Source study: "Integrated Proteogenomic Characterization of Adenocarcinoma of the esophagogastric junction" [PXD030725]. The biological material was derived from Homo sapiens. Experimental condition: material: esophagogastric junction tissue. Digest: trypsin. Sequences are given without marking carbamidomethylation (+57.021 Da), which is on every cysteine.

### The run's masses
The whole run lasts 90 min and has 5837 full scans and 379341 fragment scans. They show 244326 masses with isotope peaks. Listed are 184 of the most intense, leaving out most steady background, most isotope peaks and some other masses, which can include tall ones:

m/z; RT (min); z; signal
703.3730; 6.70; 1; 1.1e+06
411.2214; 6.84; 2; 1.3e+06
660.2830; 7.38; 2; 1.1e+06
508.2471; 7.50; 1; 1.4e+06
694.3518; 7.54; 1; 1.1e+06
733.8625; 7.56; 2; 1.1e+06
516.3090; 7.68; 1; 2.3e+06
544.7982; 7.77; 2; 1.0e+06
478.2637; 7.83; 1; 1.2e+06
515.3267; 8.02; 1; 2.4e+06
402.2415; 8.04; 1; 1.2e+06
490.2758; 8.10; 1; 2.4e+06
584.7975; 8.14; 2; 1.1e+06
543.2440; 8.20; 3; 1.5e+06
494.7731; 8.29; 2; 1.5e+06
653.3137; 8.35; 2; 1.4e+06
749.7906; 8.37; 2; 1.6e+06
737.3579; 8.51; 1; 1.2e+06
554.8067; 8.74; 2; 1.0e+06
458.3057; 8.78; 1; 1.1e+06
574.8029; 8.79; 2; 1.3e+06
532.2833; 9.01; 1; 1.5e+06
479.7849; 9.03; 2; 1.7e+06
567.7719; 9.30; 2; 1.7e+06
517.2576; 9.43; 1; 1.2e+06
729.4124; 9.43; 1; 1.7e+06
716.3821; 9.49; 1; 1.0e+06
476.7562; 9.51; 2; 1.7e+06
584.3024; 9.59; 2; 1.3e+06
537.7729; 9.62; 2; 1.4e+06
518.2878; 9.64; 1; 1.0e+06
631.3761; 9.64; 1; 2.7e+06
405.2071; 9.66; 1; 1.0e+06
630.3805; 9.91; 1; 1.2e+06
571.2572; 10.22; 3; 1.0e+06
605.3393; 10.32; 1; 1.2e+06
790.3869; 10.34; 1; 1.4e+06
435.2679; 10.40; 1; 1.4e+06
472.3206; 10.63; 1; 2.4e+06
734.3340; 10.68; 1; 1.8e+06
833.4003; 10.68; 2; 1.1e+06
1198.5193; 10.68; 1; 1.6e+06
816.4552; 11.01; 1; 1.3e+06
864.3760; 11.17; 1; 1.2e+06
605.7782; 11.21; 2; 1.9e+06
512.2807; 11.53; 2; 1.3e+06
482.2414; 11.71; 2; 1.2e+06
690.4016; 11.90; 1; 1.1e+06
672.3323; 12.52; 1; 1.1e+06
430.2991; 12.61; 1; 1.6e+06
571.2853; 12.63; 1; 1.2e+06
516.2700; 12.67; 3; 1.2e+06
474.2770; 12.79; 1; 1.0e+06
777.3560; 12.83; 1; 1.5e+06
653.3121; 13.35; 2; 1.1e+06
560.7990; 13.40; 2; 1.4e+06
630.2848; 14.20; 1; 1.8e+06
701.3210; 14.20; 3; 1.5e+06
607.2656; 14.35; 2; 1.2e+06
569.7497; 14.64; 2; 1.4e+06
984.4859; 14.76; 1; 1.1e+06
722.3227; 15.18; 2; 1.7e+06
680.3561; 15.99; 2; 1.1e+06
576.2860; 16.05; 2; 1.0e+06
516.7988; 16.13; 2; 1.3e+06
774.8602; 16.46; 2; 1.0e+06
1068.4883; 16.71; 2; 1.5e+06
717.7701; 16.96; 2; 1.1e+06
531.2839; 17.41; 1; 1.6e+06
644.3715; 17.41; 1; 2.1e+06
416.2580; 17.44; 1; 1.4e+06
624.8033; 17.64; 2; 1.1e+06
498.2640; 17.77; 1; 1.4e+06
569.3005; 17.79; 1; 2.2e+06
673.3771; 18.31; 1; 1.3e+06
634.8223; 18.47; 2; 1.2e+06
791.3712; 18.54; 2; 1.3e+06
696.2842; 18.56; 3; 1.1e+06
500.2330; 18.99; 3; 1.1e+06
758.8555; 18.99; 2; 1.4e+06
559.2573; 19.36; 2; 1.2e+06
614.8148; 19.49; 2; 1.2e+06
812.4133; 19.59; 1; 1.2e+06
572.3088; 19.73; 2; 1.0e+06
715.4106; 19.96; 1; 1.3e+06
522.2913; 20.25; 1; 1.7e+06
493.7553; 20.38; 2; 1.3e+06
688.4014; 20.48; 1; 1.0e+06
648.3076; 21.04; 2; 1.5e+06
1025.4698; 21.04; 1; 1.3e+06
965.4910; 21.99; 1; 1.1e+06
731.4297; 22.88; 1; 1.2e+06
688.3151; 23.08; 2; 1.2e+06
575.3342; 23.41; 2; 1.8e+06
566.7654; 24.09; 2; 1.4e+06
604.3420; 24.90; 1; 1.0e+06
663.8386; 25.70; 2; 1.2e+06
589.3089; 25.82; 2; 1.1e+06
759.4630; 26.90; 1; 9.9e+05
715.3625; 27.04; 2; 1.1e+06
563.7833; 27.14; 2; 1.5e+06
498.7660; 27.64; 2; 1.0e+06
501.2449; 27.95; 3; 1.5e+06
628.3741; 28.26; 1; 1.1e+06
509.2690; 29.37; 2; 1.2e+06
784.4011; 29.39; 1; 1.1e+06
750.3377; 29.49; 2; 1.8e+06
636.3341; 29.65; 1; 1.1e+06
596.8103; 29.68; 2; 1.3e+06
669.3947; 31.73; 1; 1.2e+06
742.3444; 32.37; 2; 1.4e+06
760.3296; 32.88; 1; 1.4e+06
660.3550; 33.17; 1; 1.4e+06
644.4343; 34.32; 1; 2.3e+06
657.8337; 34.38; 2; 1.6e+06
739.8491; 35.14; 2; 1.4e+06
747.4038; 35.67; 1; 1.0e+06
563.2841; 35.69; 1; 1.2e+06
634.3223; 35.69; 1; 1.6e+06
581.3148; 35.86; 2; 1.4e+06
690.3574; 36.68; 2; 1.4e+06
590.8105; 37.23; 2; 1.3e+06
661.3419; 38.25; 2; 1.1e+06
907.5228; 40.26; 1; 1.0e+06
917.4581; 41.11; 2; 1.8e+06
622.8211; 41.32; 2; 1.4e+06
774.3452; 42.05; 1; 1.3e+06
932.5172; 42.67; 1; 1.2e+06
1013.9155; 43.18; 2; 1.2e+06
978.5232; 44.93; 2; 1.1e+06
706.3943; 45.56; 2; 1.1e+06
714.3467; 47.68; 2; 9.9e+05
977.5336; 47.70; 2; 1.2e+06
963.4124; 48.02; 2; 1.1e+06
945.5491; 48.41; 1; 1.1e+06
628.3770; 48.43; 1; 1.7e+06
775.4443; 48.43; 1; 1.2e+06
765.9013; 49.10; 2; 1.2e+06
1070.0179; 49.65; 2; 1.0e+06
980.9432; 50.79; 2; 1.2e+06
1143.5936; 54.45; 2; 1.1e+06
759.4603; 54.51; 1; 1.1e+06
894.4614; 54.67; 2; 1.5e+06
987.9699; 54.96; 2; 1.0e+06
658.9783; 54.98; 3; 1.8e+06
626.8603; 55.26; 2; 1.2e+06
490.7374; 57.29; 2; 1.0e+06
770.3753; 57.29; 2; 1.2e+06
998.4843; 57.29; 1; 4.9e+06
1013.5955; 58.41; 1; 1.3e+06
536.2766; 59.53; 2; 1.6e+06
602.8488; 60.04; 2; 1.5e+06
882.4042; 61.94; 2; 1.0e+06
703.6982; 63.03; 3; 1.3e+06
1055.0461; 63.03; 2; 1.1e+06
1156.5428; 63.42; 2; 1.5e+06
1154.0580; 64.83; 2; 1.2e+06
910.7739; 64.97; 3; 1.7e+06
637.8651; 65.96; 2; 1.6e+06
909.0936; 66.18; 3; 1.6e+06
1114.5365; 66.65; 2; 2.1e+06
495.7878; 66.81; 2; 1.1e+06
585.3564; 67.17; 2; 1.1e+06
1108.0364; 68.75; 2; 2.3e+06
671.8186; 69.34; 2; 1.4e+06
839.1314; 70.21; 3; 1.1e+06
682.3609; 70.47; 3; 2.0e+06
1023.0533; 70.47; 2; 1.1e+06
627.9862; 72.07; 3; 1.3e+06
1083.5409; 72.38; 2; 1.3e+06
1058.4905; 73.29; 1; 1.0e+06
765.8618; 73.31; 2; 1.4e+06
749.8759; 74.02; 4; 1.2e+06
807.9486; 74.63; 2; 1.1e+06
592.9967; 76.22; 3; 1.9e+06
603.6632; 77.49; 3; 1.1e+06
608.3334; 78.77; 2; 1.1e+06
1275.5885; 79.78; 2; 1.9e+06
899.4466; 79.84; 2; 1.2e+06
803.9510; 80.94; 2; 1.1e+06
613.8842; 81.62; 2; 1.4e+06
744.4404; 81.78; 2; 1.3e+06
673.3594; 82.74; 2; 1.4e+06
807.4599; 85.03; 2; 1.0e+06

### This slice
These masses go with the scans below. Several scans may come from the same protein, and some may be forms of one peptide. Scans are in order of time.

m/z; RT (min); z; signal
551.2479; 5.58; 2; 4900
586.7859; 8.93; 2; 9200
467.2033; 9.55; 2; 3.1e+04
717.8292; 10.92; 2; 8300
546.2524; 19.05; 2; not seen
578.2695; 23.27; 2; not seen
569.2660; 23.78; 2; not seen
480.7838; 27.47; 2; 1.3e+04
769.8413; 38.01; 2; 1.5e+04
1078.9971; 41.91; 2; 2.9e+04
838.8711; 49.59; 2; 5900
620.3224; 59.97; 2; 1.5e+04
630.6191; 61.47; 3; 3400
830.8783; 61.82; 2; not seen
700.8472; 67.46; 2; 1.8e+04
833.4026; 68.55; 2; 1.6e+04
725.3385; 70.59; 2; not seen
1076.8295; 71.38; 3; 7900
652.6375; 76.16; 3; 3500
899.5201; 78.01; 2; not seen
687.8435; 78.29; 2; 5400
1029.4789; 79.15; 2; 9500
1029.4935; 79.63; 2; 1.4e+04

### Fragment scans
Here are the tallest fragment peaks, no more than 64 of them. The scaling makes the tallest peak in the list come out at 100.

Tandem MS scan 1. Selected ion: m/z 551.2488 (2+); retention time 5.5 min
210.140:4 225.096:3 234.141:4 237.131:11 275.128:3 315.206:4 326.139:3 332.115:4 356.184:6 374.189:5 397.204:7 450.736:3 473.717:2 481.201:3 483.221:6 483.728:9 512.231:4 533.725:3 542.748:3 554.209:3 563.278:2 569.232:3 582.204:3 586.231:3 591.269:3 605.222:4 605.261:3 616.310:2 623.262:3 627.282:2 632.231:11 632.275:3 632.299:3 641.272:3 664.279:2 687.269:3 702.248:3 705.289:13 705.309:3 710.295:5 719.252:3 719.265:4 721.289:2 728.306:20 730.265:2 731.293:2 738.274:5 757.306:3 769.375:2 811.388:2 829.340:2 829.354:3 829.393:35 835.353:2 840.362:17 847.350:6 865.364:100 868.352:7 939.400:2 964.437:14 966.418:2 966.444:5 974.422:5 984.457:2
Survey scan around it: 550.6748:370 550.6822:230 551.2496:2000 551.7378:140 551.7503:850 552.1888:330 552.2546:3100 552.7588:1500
Candidates, best first: {"HVHSEDYSK": "confident, 99%"}
Source protein: CD82 antigen (CD82, P27701)
Assignments: 225.096 HS internal, 234.141 y2, 237.131 b2, 356.184 b3-H2O, 374.189 b3, 397.204 y3, 473.717 y8-H2O++, 512.231 y4, 623.262 y5-H2O, 641.272 y5, 687.269 b6-H2O, 705.289 b6, 710.295 y6-H2O, 728.306 y6, 840.362 a7, 847.350 y7-H2O, 865.364 y7, 868.352 b7, 964.437 y8

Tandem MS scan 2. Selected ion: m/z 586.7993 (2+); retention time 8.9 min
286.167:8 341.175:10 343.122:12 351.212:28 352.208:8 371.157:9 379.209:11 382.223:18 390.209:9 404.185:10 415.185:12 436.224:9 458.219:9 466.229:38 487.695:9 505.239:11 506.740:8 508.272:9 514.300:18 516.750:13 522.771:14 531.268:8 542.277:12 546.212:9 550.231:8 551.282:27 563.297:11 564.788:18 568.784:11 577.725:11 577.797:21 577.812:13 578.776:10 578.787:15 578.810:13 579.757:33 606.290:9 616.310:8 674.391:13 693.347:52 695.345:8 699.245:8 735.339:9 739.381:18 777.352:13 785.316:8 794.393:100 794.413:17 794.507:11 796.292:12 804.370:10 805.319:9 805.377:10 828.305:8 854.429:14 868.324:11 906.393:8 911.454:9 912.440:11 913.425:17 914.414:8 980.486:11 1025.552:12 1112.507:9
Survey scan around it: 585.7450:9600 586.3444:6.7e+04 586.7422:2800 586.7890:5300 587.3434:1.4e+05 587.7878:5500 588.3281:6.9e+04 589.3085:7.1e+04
Candidates, best first: {"AGIHTSGSLSSR": "confident, 99%"}
Source protein: Protein Aster-A (GRAMD1A, Q96CP6)
Assignments: 351.212 a4, 379.209 b4, 466.229 y9++, 522.771 y10++, 542.277 y11-H2O++, 551.282 y11++, 577.797 prec-H2O++, 606.290 b7-H2O, 693.347 y7, 794.393 y8, 911.454 b10

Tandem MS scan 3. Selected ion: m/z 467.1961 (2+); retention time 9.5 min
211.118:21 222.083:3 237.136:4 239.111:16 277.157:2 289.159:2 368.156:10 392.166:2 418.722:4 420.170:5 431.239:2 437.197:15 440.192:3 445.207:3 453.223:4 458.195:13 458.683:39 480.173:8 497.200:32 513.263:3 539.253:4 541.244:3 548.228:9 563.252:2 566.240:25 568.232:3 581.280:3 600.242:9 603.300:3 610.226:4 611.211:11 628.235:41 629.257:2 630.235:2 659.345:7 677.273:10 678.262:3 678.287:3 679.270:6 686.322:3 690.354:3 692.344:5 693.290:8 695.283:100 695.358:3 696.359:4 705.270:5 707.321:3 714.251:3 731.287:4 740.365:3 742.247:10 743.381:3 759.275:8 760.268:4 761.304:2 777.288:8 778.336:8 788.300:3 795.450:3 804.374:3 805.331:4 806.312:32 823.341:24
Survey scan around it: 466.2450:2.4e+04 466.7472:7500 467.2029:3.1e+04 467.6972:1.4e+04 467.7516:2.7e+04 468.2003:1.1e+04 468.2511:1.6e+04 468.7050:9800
Candidates, best first: no confident match

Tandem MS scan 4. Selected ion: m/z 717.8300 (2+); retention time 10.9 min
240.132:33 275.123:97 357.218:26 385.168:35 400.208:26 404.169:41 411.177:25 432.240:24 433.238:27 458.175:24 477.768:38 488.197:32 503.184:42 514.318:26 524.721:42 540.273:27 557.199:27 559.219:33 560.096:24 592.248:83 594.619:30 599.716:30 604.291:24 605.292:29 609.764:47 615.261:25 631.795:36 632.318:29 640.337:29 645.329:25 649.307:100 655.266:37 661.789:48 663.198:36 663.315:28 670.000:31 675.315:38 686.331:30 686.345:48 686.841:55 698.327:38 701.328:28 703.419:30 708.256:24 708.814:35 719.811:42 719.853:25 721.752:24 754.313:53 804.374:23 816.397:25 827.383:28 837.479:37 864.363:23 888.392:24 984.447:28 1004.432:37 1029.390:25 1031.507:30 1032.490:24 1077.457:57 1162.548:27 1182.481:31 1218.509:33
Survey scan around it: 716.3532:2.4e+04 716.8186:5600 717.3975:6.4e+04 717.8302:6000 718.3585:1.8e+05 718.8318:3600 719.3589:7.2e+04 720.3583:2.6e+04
Candidates, best first: {"HHEGGVDVGDVDAK": "doubtful, 30%", "another sequence or form": "leaning, 70%"}
Source protein: ATP-citrate synthase (ACLY, P53396), if the peptide is right
Assignments: 275.123 b2, 404.169 b3, 432.240 y4, 604.291 y6, 649.307 y13++, 686.331 y7-NH3, 888.392 b9, 1031.507 y11

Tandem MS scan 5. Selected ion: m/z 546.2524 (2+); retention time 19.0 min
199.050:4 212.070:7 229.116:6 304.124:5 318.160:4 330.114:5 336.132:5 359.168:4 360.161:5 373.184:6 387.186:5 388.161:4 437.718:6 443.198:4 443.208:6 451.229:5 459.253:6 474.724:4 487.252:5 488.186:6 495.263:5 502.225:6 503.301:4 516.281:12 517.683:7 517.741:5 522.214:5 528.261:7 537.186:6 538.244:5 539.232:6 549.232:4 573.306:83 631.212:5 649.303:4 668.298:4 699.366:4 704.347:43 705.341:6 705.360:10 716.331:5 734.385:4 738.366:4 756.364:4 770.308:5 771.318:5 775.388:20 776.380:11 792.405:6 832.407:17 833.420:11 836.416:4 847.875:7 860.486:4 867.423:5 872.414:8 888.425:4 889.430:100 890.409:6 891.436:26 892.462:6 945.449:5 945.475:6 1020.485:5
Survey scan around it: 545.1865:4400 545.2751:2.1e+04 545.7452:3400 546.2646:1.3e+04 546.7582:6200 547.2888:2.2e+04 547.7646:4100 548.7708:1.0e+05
Candidates, best first: {"AMGGAMGINNR": "confident, 99%"}
Source protein: Non-POU domain-containing octamer-binding protein (NONO, Q15233)
Assignments: 388.161 b5, 502.225 y10-NH3++, 516.281 y4, 573.306 y5, 704.347 y6, 775.388 y7, 832.407 y8, 872.414 y9-NH3, 889.430 y9, 1020.485 y10

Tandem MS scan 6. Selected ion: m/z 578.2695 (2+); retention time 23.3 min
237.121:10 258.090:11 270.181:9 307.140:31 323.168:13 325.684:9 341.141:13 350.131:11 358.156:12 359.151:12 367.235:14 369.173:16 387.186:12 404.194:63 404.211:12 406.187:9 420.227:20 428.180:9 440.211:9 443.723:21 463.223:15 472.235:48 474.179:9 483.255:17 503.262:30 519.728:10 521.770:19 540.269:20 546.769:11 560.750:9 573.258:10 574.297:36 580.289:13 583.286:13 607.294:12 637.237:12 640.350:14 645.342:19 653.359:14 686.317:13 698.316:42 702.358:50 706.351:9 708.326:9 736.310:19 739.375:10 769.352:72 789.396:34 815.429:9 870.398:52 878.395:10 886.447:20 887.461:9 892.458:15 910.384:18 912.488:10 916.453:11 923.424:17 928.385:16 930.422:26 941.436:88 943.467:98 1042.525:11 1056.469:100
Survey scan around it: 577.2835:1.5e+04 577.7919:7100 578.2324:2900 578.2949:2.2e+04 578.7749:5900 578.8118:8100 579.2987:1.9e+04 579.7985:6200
Candidates, best first: {"VDATADYICK": "confident, 99%"}
Source protein: ATP-citrate synthase (ACLY, P53396)
Assignments: 307.140 y2, 350.131 ADY internal, 369.173 b4-H2O, 387.186 b4, 420.227 y3, 440.211 b5-H2O, 519.728 y9-H2O++, 573.258 b6, 583.286 y4, 698.316 y5, 736.310 b7, 769.352 y6, 870.398 y7, 923.424 y8-H2O, 941.436 y8, 1056.469 y9

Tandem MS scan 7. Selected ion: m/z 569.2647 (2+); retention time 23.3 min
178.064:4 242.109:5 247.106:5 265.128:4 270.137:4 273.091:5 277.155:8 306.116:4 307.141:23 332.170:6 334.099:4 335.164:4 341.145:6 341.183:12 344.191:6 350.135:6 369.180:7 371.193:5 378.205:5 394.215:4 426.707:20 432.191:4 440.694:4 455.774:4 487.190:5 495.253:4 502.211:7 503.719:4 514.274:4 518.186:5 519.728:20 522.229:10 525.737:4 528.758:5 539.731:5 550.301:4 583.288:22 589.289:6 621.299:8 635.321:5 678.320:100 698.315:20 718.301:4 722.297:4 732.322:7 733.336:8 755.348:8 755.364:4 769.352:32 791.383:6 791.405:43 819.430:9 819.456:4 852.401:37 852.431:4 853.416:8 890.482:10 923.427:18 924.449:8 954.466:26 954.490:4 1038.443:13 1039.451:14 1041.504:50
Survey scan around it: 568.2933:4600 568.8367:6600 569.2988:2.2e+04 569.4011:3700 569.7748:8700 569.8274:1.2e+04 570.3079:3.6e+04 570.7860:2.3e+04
Compared with scan 6, the neutral mass is about 18.01 Da lighter. Recurring here: scan 6's y2, y4, y5 and y6. Shifted by that mass: that scan's b4 to 369.180, b7 to 718.301, y7 to 852.401, y8 to 923.427, y9 to 1038.443.
Candidates, best first: {"VDAT(-h2o)ADYICK": "fairly confident, 90%"}
Source protein: ATP-citrate synthase (ACLY, P53396)
Assignments: 307.141 y2, 341.145 y5-NH3++, 341.183 a4, 350.135 ADY internal, 369.180 b4, 519.728 y9++, 583.288 y4, 698.315 y5, 718.301 b7, 769.352 y6, 852.401 y7, 923.427 y8, 1038.443 y9, 1039.451 y9 isotope

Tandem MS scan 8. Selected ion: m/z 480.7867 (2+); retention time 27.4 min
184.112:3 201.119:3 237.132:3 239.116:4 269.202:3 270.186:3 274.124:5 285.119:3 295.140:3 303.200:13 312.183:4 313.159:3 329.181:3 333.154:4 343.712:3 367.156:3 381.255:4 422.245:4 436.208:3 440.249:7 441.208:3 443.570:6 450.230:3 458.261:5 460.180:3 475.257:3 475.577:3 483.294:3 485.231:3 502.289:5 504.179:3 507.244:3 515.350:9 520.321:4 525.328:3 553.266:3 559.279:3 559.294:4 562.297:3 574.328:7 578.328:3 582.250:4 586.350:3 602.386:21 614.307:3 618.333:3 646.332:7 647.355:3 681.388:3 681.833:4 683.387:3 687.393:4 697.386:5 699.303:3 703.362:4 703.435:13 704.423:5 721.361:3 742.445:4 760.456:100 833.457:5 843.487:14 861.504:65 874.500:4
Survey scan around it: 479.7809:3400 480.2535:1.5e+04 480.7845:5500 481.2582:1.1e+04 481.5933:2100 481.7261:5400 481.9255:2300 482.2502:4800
Candidates, best first: {"VTGTSVLGVK": "confident, 99%"}
Source protein: Proteasome subunit beta type-4 (PSMB4, P28070)
Assignments: 303.200 y3, 422.245 y9-H2O++, 515.350 y5, 602.386 y6, 697.386 b8-H2O, 703.435 y7, 742.445 y8-H2O, 760.456 y8, 843.487 y9-H2O, 861.504 y9

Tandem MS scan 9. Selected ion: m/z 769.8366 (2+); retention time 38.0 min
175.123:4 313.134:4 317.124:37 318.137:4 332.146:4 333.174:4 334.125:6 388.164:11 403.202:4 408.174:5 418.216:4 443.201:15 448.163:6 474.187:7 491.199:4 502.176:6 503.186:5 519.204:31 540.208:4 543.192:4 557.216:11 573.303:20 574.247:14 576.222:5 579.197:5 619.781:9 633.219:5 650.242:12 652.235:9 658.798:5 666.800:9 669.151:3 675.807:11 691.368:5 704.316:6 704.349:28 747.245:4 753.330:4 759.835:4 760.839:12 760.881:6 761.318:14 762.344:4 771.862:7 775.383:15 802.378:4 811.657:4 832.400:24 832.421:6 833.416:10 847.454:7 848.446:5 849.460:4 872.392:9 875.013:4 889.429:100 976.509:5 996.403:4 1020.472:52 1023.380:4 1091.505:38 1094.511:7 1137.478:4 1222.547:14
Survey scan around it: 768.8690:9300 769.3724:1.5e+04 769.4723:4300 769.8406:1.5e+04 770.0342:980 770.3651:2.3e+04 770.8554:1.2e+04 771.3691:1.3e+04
Against scan 5, this peptide measures about 447.17 Da heavier. The peaks in common include that scan's y5, y6, y7, y8, y9 and y10.
Candidates, best first: {"MGQMAMGGAMGINNR": "confident, 99%"}
Source protein: Non-POU domain-containing octamer-binding protein (NONO, Q15233)
Assignments: 317.124 b3, 334.125 MAM internal, 388.164 GQMA internal, 403.202 y3, 448.163 b4, 502.176 b5-NH3, 519.204 b5, 573.303 y5, 633.219 b6-NH3, 650.242 b6, 675.807 y13++, 704.316 y14++, 704.349 y6, 760.839 prec-H2O++, 761.318 prec-NH3++, 775.383 y7, 832.400 y8, 872.392 y9-NH3, 889.429 y9, 1020.472 y10, 1023.380 b11, 1091.505 y11, 1222.547 y12

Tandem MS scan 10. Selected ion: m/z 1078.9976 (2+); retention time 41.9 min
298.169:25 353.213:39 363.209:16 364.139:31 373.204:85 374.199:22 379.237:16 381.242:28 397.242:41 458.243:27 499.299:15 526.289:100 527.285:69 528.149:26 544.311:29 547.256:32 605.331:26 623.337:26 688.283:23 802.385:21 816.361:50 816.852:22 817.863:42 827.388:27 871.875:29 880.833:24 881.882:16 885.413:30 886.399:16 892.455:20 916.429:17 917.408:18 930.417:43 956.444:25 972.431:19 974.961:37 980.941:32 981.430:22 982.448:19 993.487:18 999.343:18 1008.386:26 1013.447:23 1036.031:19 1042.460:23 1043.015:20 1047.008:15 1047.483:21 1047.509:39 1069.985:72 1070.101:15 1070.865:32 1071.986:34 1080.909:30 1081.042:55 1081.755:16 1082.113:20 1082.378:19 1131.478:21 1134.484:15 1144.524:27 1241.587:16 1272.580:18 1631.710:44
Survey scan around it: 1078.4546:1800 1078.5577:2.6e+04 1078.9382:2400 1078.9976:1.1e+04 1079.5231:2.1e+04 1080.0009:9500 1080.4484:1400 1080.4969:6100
Candidates, best first: {"PVTVEPM(ox)DQLDDEEGLPEK": "fairly confident, 95%"}
Source protein: Non-POU domain-containing octamer-binding protein (NONO, Q15233)
Assignments: 373.204 y3, 379.237 b4-H2O, 397.242 b4, 526.289 b5, 605.331 b6-H2O, 623.337 b6, 816.361 y14++, 871.875 y15-H2O++, 885.413 b8, 916.429 y8, 930.417 y16++, 972.431 y17-NH3++, 980.941 y17++, 1013.447 b9, 1069.985 prec-H2O++, 1144.524 y10, 1241.587 b11, 1272.580 y11, 1631.710 y14

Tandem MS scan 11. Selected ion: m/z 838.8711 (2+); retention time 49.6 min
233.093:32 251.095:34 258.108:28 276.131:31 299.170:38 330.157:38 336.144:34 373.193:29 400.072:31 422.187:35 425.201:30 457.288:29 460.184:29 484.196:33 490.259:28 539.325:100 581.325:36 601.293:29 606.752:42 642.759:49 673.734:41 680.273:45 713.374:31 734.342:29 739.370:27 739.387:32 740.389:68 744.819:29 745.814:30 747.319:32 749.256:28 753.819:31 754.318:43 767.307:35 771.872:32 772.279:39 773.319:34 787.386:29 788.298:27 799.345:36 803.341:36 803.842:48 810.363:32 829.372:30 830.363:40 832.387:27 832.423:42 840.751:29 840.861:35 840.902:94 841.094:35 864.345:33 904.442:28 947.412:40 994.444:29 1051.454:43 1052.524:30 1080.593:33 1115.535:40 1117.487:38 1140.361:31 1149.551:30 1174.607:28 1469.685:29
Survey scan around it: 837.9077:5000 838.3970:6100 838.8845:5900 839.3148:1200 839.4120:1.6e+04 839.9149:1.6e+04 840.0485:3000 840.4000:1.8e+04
Candidates, best first: {"AVQGM(ox)LDFDYVCSR": "fairly confident, 90%"}
Source protein: ATP-citrate synthase (ACLY, P53396)
Assignments: 299.170 b3, 422.187 y3, 744.819 y12-H2O++, 753.819 y12++, 754.318 y12++ isotope, 799.345 y6, 803.341 y13++, 803.842 y13++ isotope, 830.363 prec-NH3++

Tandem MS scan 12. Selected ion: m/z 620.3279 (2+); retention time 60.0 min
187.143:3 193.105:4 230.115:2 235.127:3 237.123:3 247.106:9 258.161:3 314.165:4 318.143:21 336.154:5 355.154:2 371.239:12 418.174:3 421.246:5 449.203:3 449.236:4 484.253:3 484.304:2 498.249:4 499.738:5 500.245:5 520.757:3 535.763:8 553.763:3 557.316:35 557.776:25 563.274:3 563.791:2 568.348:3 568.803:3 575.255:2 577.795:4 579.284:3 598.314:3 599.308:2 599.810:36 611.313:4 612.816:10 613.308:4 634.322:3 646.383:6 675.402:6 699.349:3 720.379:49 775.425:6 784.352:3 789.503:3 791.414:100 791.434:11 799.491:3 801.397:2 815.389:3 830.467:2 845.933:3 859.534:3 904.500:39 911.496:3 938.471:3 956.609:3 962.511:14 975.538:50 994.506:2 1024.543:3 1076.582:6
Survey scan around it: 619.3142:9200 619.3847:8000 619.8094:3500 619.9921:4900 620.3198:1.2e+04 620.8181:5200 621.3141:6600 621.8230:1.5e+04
Candidates, best first: {"YTAIAYWVPR": "confident, 99%"}
Source protein: HLA class II histocompatibility antigen, DM alpha chain (HLA-DMA, P28067)
Assignments: 237.123 a2, 247.106 b2-H2O, 318.143 b3-H2O, 336.154 b3, 371.239 y3, 449.236 b4, 557.316 y4, 720.379 y5, 791.414 y6, 904.500 y7, 975.538 y8, 1076.582 y9

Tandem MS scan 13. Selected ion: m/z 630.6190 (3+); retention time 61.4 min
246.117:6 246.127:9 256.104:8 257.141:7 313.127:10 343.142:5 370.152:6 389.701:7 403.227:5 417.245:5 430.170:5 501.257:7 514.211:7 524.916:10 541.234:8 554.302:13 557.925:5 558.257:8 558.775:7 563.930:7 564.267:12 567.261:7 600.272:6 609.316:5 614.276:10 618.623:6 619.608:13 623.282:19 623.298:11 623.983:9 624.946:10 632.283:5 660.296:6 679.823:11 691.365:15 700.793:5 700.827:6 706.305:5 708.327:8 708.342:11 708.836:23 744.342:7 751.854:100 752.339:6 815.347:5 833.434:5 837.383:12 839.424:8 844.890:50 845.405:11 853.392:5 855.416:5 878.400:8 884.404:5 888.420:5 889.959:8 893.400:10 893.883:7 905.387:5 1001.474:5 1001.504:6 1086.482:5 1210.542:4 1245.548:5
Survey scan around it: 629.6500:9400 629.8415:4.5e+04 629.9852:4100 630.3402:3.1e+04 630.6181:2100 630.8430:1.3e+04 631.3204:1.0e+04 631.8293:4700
Candidates, best first: {"NSWSGIEDYFHHLER": "confident, 99%"}
Source protein: Protein Aster-A (GRAMD1A, Q96CP6)
Assignments: 370.152 b3-H2O, 417.245 y3, 501.257 y7++, 514.211 b5-H2O, 554.302 y4, 558.775 y8++, 614.276 y9-H2O++, 623.282 y9++, 624.946 prec-NH3+++, 679.823 y10++, 691.365 y5, 708.342 y11++, 751.854 y12++, 844.890 y13++, 888.420 y14++, 1001.504 y7, 1245.548 y9

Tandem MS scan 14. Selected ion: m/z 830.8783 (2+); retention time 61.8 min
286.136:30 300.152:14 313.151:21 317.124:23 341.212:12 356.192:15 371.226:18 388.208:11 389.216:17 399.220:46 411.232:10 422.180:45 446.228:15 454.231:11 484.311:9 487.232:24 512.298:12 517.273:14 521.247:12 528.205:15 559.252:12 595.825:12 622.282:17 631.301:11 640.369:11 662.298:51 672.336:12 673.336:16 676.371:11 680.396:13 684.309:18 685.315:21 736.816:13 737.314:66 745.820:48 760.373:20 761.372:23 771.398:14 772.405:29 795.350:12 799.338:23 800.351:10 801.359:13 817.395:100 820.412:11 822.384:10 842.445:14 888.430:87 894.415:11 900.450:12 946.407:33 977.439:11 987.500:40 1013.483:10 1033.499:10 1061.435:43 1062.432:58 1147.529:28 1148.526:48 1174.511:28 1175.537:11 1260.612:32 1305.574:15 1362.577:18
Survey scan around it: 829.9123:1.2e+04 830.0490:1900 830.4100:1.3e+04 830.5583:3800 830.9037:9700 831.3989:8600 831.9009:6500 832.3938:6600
Relative to scan 11, the neutral mass is about 15.99 Da lighter. The peaks in common include that scan's y3 and y6. Moved by the same mass, divided by the ion's charge: scan 11's y12++ to 745.820, y13++ to 795.350.
Candidates, best first: {"AVQGMLDFDYVCSR": "confident, 99%"}
Source protein: ATP-citrate synthase (ACLY, P53396)
Assignments: 317.124 QGM internal, 356.192 b4, 422.180 y3, 487.232 b5, 521.247 y4, 684.309 y5, 736.816 y12-H2O++, 737.314 y12-NH3++, 745.820 y12++, 795.350 y13++, 799.338 y6, 946.407 y7, 977.439 b9, 1061.435 y8, 1174.511 y9, 1362.577 y11
Probable co-eluting peptide: VDAILCVAGGWAGGNAK [z=2] - 399.220 b4, 517.273 y6, 672.336 b6, 760.373 y8, 817.395 y9, 842.445 b8, 888.430 y10, 987.500 y11, 1147.529 y12, 1260.612 y13

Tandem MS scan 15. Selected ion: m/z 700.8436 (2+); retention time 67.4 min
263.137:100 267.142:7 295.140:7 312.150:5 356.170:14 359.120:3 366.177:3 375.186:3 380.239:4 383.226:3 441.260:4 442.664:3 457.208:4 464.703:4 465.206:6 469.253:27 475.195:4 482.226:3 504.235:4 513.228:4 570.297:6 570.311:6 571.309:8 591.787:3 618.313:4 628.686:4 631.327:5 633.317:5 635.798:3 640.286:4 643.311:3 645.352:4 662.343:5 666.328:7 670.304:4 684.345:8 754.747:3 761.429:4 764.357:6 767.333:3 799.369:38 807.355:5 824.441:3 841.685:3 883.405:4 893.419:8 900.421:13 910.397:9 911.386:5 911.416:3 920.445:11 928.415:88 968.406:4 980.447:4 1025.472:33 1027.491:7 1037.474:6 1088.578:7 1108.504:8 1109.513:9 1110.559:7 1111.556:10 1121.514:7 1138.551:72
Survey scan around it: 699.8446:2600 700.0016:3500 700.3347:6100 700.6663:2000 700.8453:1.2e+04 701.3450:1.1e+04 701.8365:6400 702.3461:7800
Candidates, best first: {"AFHITNDEPIPF": "confident, 99%"}
Source protein: Sterol-4-alpha-carboxylate 3-dehydrogenase, decarboxylating (NSDHL, Q15738)
Assignments: 263.137 y2, 356.170 b3, 359.120 NDE internal, 441.260 a4, 464.703 b8++, 469.253 b4, 504.235 b9-H2O++, 513.228 b9++, 570.297 b5, 591.787 y10++, 618.313 b11++, 666.328 b6-H2O, 684.345 b6, 799.369 b7, 900.421 a8, 910.397 b8-H2O, 911.386 b8-NH3, 928.415 b8, 1025.472 b9, 1027.491 y9-H2O, 1110.559 a10, 1121.514 b10-NH3, 1138.551 b10

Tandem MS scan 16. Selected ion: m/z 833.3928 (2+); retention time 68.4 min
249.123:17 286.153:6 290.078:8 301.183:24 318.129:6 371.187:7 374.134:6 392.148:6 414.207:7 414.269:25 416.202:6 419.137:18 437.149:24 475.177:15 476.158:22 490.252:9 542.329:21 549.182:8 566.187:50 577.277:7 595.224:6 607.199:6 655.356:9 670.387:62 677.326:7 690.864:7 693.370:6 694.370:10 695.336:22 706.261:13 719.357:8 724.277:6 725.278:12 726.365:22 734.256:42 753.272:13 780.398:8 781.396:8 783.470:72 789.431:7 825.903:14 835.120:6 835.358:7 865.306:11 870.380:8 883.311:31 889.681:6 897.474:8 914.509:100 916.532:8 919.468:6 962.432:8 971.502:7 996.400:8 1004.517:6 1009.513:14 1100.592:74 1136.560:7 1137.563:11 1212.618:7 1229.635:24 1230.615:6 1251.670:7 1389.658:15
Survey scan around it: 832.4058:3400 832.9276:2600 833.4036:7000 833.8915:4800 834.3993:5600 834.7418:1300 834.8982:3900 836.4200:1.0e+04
Candidates, best first: {"EFCEWMIQQIGPK": "confident, 99%"}
Source protein: HLA class II histocompatibility antigen, DM alpha chain (HLA-DMA, P28067)
Assignments: 249.123 a2, 290.078 CE internal, 301.183 y3, 318.129 WM internal, 414.269 y4, 419.137 b3-H2O, 437.149 b3, 476.158 CEW internal, 542.329 y5, 566.187 b4, 607.199 CEWM internal, 670.387 y6, 695.336 y11++, 734.256 b5-H2O, 783.470 y7, 865.306 b6-H2O, 883.311 b6, 897.474 y8-NH3, 914.509 y8, 996.400 b7, 1100.592 y9, 1212.618 y10-NH3, 1229.635 y10, 1389.658 y11

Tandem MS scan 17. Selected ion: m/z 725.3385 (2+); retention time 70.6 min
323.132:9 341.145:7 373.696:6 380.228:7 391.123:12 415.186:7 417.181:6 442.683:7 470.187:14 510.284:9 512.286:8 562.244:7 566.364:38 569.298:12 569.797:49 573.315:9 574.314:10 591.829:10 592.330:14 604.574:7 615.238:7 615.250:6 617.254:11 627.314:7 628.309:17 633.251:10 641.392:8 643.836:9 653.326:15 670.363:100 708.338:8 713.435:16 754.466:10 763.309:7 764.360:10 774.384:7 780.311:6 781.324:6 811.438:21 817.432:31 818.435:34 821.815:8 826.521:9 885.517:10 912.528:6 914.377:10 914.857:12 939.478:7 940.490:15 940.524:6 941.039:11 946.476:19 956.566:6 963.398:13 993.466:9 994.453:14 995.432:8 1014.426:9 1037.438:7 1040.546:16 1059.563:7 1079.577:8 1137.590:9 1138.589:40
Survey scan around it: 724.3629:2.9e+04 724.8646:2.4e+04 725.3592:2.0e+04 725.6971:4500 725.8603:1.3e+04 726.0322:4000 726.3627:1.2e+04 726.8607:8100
Candidates, best first: {"W(diox)GDIEFPPPFGR": "tentative, 40%", "another sequence or form": "tentative, 60%"}
Source protein: ATP-citrate synthase (ACLY, P53396), if the peptide is right
Assignments: 391.123 b3, 573.315 y5, 615.238 b5-H2O, 633.251 b5, 670.363 y6, 780.311 b6, 817.432 y7, 946.476 y8, 1059.563 y9

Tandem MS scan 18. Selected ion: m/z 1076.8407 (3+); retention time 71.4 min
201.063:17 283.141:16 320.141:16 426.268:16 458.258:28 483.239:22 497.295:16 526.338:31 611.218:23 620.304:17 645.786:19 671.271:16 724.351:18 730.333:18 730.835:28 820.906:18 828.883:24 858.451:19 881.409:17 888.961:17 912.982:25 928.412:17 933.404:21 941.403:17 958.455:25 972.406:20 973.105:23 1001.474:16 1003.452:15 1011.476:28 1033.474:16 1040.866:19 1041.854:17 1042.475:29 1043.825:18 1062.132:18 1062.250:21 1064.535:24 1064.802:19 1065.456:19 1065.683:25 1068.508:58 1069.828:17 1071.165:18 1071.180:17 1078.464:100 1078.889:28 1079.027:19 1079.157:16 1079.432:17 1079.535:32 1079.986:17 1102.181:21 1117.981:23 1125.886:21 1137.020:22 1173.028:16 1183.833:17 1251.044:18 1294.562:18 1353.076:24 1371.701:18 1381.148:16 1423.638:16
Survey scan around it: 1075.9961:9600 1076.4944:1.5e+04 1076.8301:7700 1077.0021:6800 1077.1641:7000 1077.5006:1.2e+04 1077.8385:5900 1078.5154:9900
Candidates, best first: {"GPQAGGCVVDSEVLTQGIPYQDYFYTAHR": "tentative, 60%", "another sequence or form": "tentative, 40%"}
Source protein: Protein Aster-A (GRAMD1A, Q96CP6), if the peptide is right
Assignments: 283.141 b3, 611.218 b7-NH3, 730.835 y11++, 941.403 b10, 1071.165 prec-NH3+++, 1381.148 y23++

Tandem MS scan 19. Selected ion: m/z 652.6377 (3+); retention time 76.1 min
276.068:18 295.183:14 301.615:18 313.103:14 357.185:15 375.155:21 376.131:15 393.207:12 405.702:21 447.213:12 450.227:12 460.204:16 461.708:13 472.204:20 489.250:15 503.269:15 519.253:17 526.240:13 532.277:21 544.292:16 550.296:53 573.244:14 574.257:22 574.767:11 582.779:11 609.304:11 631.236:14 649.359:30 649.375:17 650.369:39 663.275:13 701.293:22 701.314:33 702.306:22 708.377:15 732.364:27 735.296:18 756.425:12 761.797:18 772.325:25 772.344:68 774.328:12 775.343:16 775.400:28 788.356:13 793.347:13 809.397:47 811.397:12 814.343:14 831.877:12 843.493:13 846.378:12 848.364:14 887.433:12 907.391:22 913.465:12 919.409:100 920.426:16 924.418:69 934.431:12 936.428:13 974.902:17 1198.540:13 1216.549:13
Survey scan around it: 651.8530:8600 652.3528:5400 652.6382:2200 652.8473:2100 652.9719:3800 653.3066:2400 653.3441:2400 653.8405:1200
Candidates, best first: {"FDHAMVAFLDCVQQFK": "confident, 99%"}
Source protein: Beclin-1 (BECN1, Q14457)
Assignments: 460.204 b8++, 519.253 y8++, 550.296 y4, 574.257 b10++, 649.359 y5, 701.314 b6, 772.344 b7, 809.397 y6, 831.877 b14++, 907.391 y7-NH3, 919.409 b8, 924.418 y7

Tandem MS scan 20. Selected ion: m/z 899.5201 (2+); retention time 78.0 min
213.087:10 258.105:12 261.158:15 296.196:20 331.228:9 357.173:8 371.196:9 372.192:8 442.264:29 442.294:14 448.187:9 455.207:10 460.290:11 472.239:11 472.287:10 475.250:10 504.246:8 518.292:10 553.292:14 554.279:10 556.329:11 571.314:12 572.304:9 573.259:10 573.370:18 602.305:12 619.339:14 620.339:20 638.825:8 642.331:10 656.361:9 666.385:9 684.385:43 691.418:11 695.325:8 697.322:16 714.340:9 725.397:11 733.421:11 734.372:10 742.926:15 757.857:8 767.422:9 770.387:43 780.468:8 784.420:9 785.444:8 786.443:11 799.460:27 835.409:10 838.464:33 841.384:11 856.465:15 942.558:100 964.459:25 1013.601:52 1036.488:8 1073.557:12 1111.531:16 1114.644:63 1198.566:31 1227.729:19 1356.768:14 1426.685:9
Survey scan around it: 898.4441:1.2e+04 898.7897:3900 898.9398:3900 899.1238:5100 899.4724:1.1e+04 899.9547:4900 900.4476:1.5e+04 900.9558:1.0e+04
Candidates, best first: {"VTIQELTAPLLTTAQAK": "confident, 99%"}
Source protein: Beclin-1 (BECN1, Q14457)
Assignments: 296.196 b3-H2O, 442.264 b4, 472.239 TIQE internal, 518.292 y5, 553.292 b5-H2O, 554.279 b5-NH3, 571.314 b5, 602.305 y6-NH3, 619.339 y6, 666.385 b6-H2O, 684.385 b6, 742.926 y14++, 767.422 b7-H2O, 785.444 b7, 799.460 y15++, 838.464 b8-H2O, 856.465 b8, 942.558 y9, 1013.601 y10, 1114.644 y11, 1227.729 y12, 1356.768 y13

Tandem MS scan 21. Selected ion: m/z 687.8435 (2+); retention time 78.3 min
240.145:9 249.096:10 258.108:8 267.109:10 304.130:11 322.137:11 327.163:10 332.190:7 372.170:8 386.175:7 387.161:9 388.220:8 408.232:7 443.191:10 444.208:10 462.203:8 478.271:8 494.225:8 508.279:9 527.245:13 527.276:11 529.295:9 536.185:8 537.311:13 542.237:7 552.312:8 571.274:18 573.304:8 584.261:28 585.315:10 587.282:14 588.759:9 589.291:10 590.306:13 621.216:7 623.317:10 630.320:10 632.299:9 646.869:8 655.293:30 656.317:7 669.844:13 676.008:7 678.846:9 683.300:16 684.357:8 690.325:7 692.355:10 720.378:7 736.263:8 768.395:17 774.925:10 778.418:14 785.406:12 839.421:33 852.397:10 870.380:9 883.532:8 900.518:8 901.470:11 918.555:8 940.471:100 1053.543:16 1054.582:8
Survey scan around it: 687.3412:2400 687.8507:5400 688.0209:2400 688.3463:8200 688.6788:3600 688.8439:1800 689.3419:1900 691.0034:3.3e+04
Candidates, best first: {"SSFITALAGELEH": "confident, 99%"}
Source protein: Mitochondrial chaperone BCS1 (BCS1L, Q9Y276)
Assignments: 258.108 AGE internal, 267.109 y2-H2O, 304.130 b3-H2O, 322.137 b3, 527.245 y4, 527.276 y10++, 584.261 y5, 589.291 b6-H2O, 655.293 y6, 678.846 prec-H2O++, 720.378 b7, 768.395 y7, 839.421 y8, 940.471 y9, 1053.543 y10

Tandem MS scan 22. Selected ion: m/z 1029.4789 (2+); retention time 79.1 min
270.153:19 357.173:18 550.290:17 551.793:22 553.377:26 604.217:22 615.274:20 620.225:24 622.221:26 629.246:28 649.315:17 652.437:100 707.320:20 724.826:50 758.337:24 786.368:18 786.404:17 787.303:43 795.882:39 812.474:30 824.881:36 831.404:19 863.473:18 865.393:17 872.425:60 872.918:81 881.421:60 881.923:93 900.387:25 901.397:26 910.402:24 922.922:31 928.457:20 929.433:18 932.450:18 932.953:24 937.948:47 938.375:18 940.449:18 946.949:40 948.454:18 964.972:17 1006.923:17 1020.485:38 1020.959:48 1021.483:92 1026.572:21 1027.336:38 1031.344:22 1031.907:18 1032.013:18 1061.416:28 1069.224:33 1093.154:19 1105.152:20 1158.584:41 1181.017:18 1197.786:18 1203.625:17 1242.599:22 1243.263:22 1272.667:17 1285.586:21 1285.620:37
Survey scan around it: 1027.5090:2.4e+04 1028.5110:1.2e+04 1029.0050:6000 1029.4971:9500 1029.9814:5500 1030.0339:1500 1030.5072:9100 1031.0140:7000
Candidates, best first: {"LTKPIVCWCIGTCATMF": "confident, 99%"}
Source protein: ATP-citrate synthase (ACLY, P53396)
Assignments: 553.377 b5, 629.246 y5, 652.437 b6, 786.368 b13-H2O++, 787.303 y7, 812.474 b7, 872.425 b15-H2O++, 872.918 b15-NH3++, 881.421 b15++, 881.923 b15++ isotope, 900.387 y8, 901.397 y8 isotope, 937.948 b16-H2O++, 946.949 b16++, 1020.485 prec-H2O++, 1020.959 prec-NH3++, 1158.584 b9

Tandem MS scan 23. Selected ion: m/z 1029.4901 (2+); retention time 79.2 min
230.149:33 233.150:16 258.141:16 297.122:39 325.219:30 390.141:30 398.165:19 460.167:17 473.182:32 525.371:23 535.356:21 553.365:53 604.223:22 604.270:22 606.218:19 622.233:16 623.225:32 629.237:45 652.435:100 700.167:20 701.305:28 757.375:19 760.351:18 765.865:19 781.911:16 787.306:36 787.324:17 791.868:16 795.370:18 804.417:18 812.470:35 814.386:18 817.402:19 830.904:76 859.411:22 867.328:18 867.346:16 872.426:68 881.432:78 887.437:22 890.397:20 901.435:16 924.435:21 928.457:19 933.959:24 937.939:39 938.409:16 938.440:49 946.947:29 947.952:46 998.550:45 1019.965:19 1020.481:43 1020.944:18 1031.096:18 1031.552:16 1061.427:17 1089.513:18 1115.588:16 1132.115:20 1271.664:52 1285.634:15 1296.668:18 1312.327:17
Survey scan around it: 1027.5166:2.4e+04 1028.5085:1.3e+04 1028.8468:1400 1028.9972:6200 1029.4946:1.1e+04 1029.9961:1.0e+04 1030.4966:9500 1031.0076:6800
Same precursor as scan 22 and at about the same time. Shared peaks include that scan's b5, b6, b7, b15++, b16++, y5 and y7.
Candidates, best first: {"LTKPIVCWCIGTCATMF": "confident, 99%"}
Source protein: ATP-citrate synthase (ACLY, P53396)
Assignments: 230.149 TK internal, 297.122 y2, 325.219 b3-H2O, 390.141 GTCA internal, 525.371 a5, 535.356 b5-H2O, 553.365 b5, 606.218 VCWC internal, 629.237 y5, 652.435 b6, 787.306 y7, 795.370 b13++, 812.470 b7, 830.904 b14++, 872.426 b15-H2O++, 881.432 b15++, 937.939 b16-H2O++, 938.440 b16-NH3++, 946.947 b16++, 998.550 b8, 1020.481 prec-H2O++, 1271.664 b10

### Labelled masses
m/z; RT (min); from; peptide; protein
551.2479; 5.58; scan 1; HVHSEDYSK; CD82
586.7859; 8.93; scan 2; AGIHTSGSLSSR; GRAMD1A
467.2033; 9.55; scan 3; unassigned; -
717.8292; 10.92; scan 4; HHEGGVDVGDVDAK (only a guess); ACLY, if the peptide is right
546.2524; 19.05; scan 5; AMGGAMGINNR; NONO
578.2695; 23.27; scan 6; VDATADYICK; ACLY
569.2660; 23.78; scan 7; VDAT(-h2o)ADYICK; ACLY
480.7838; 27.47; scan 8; VTGTSVLGVK; PSMB4
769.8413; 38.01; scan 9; MGQMAMGGAMGINNR; NONO
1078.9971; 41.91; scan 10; PVTVEPM(ox)DQLDDEEGLPEK; NONO
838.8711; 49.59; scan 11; AVQGM(ox)LDFDYVCSR; ACLY
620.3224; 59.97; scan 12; YTAIAYWVPR; HLA-DMA
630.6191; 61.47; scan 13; NSWSGIEDYFHHLER; GRAMD1A
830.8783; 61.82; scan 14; AVQGMLDFDYVCSR; ACLY
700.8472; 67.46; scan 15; AFHITNDEPIPF; NSDHL
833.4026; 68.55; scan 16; EFCEWMIQQIGPK; HLA-DMA
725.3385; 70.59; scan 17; W(diox)GDIEFPPPFGR (only a guess); ACLY, if the peptide is right
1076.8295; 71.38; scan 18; GPQAGGCVVDSEVLTQGIPYQDYFYTAHR (uncertain); GRAMD1A, if the peptide is right
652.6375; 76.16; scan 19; FDHAMVAFLDCVQQFK; BECN1
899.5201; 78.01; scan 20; VTIQELTAPLLTTAQAK; BECN1
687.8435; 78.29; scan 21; SSFITALAGELEH; BCS1L
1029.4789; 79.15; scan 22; LTKPIVCWCIGTCATMF; ACLY
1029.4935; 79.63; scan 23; LTKPIVCWCIGTCATMF; ACLY

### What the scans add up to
- Scans 2 and 13: 2 peptides of Protein Aster-A (GRAMD1A, Q96CP6). These scans cover residues 514-528 and 579-590 of its 724 residues. Scan 18 may belong here too.
- Scans 5, 9 and 10: 3 peptides of Non-POU domain-containing octamer-binding protein (NONO, Q15233). These scans cover residues 221-239 and 384-398 of its 471 residues.
- Scans 6, 7, 11, 14, 22 and 23: 3 peptides of ATP-citrate synthase (ACLY, P53396). These scans cover residues 221-230, 508-521 and 736-752 of its 1101 residues. Scans 4 and 17 may belong here too.
- Scans 12 and 16: 2 peptides of HLA class II histocompatibility antigen, DM alpha chain (HLA-DMA, P28067). These scans cover residues 103-115 and 211-220 of its 261 residues.
- Scans 19 and 20: 2 peptides of Beclin-1 (BECN1, Q14457). These scans cover residues 37-53 and 365-380 of its 450 residues.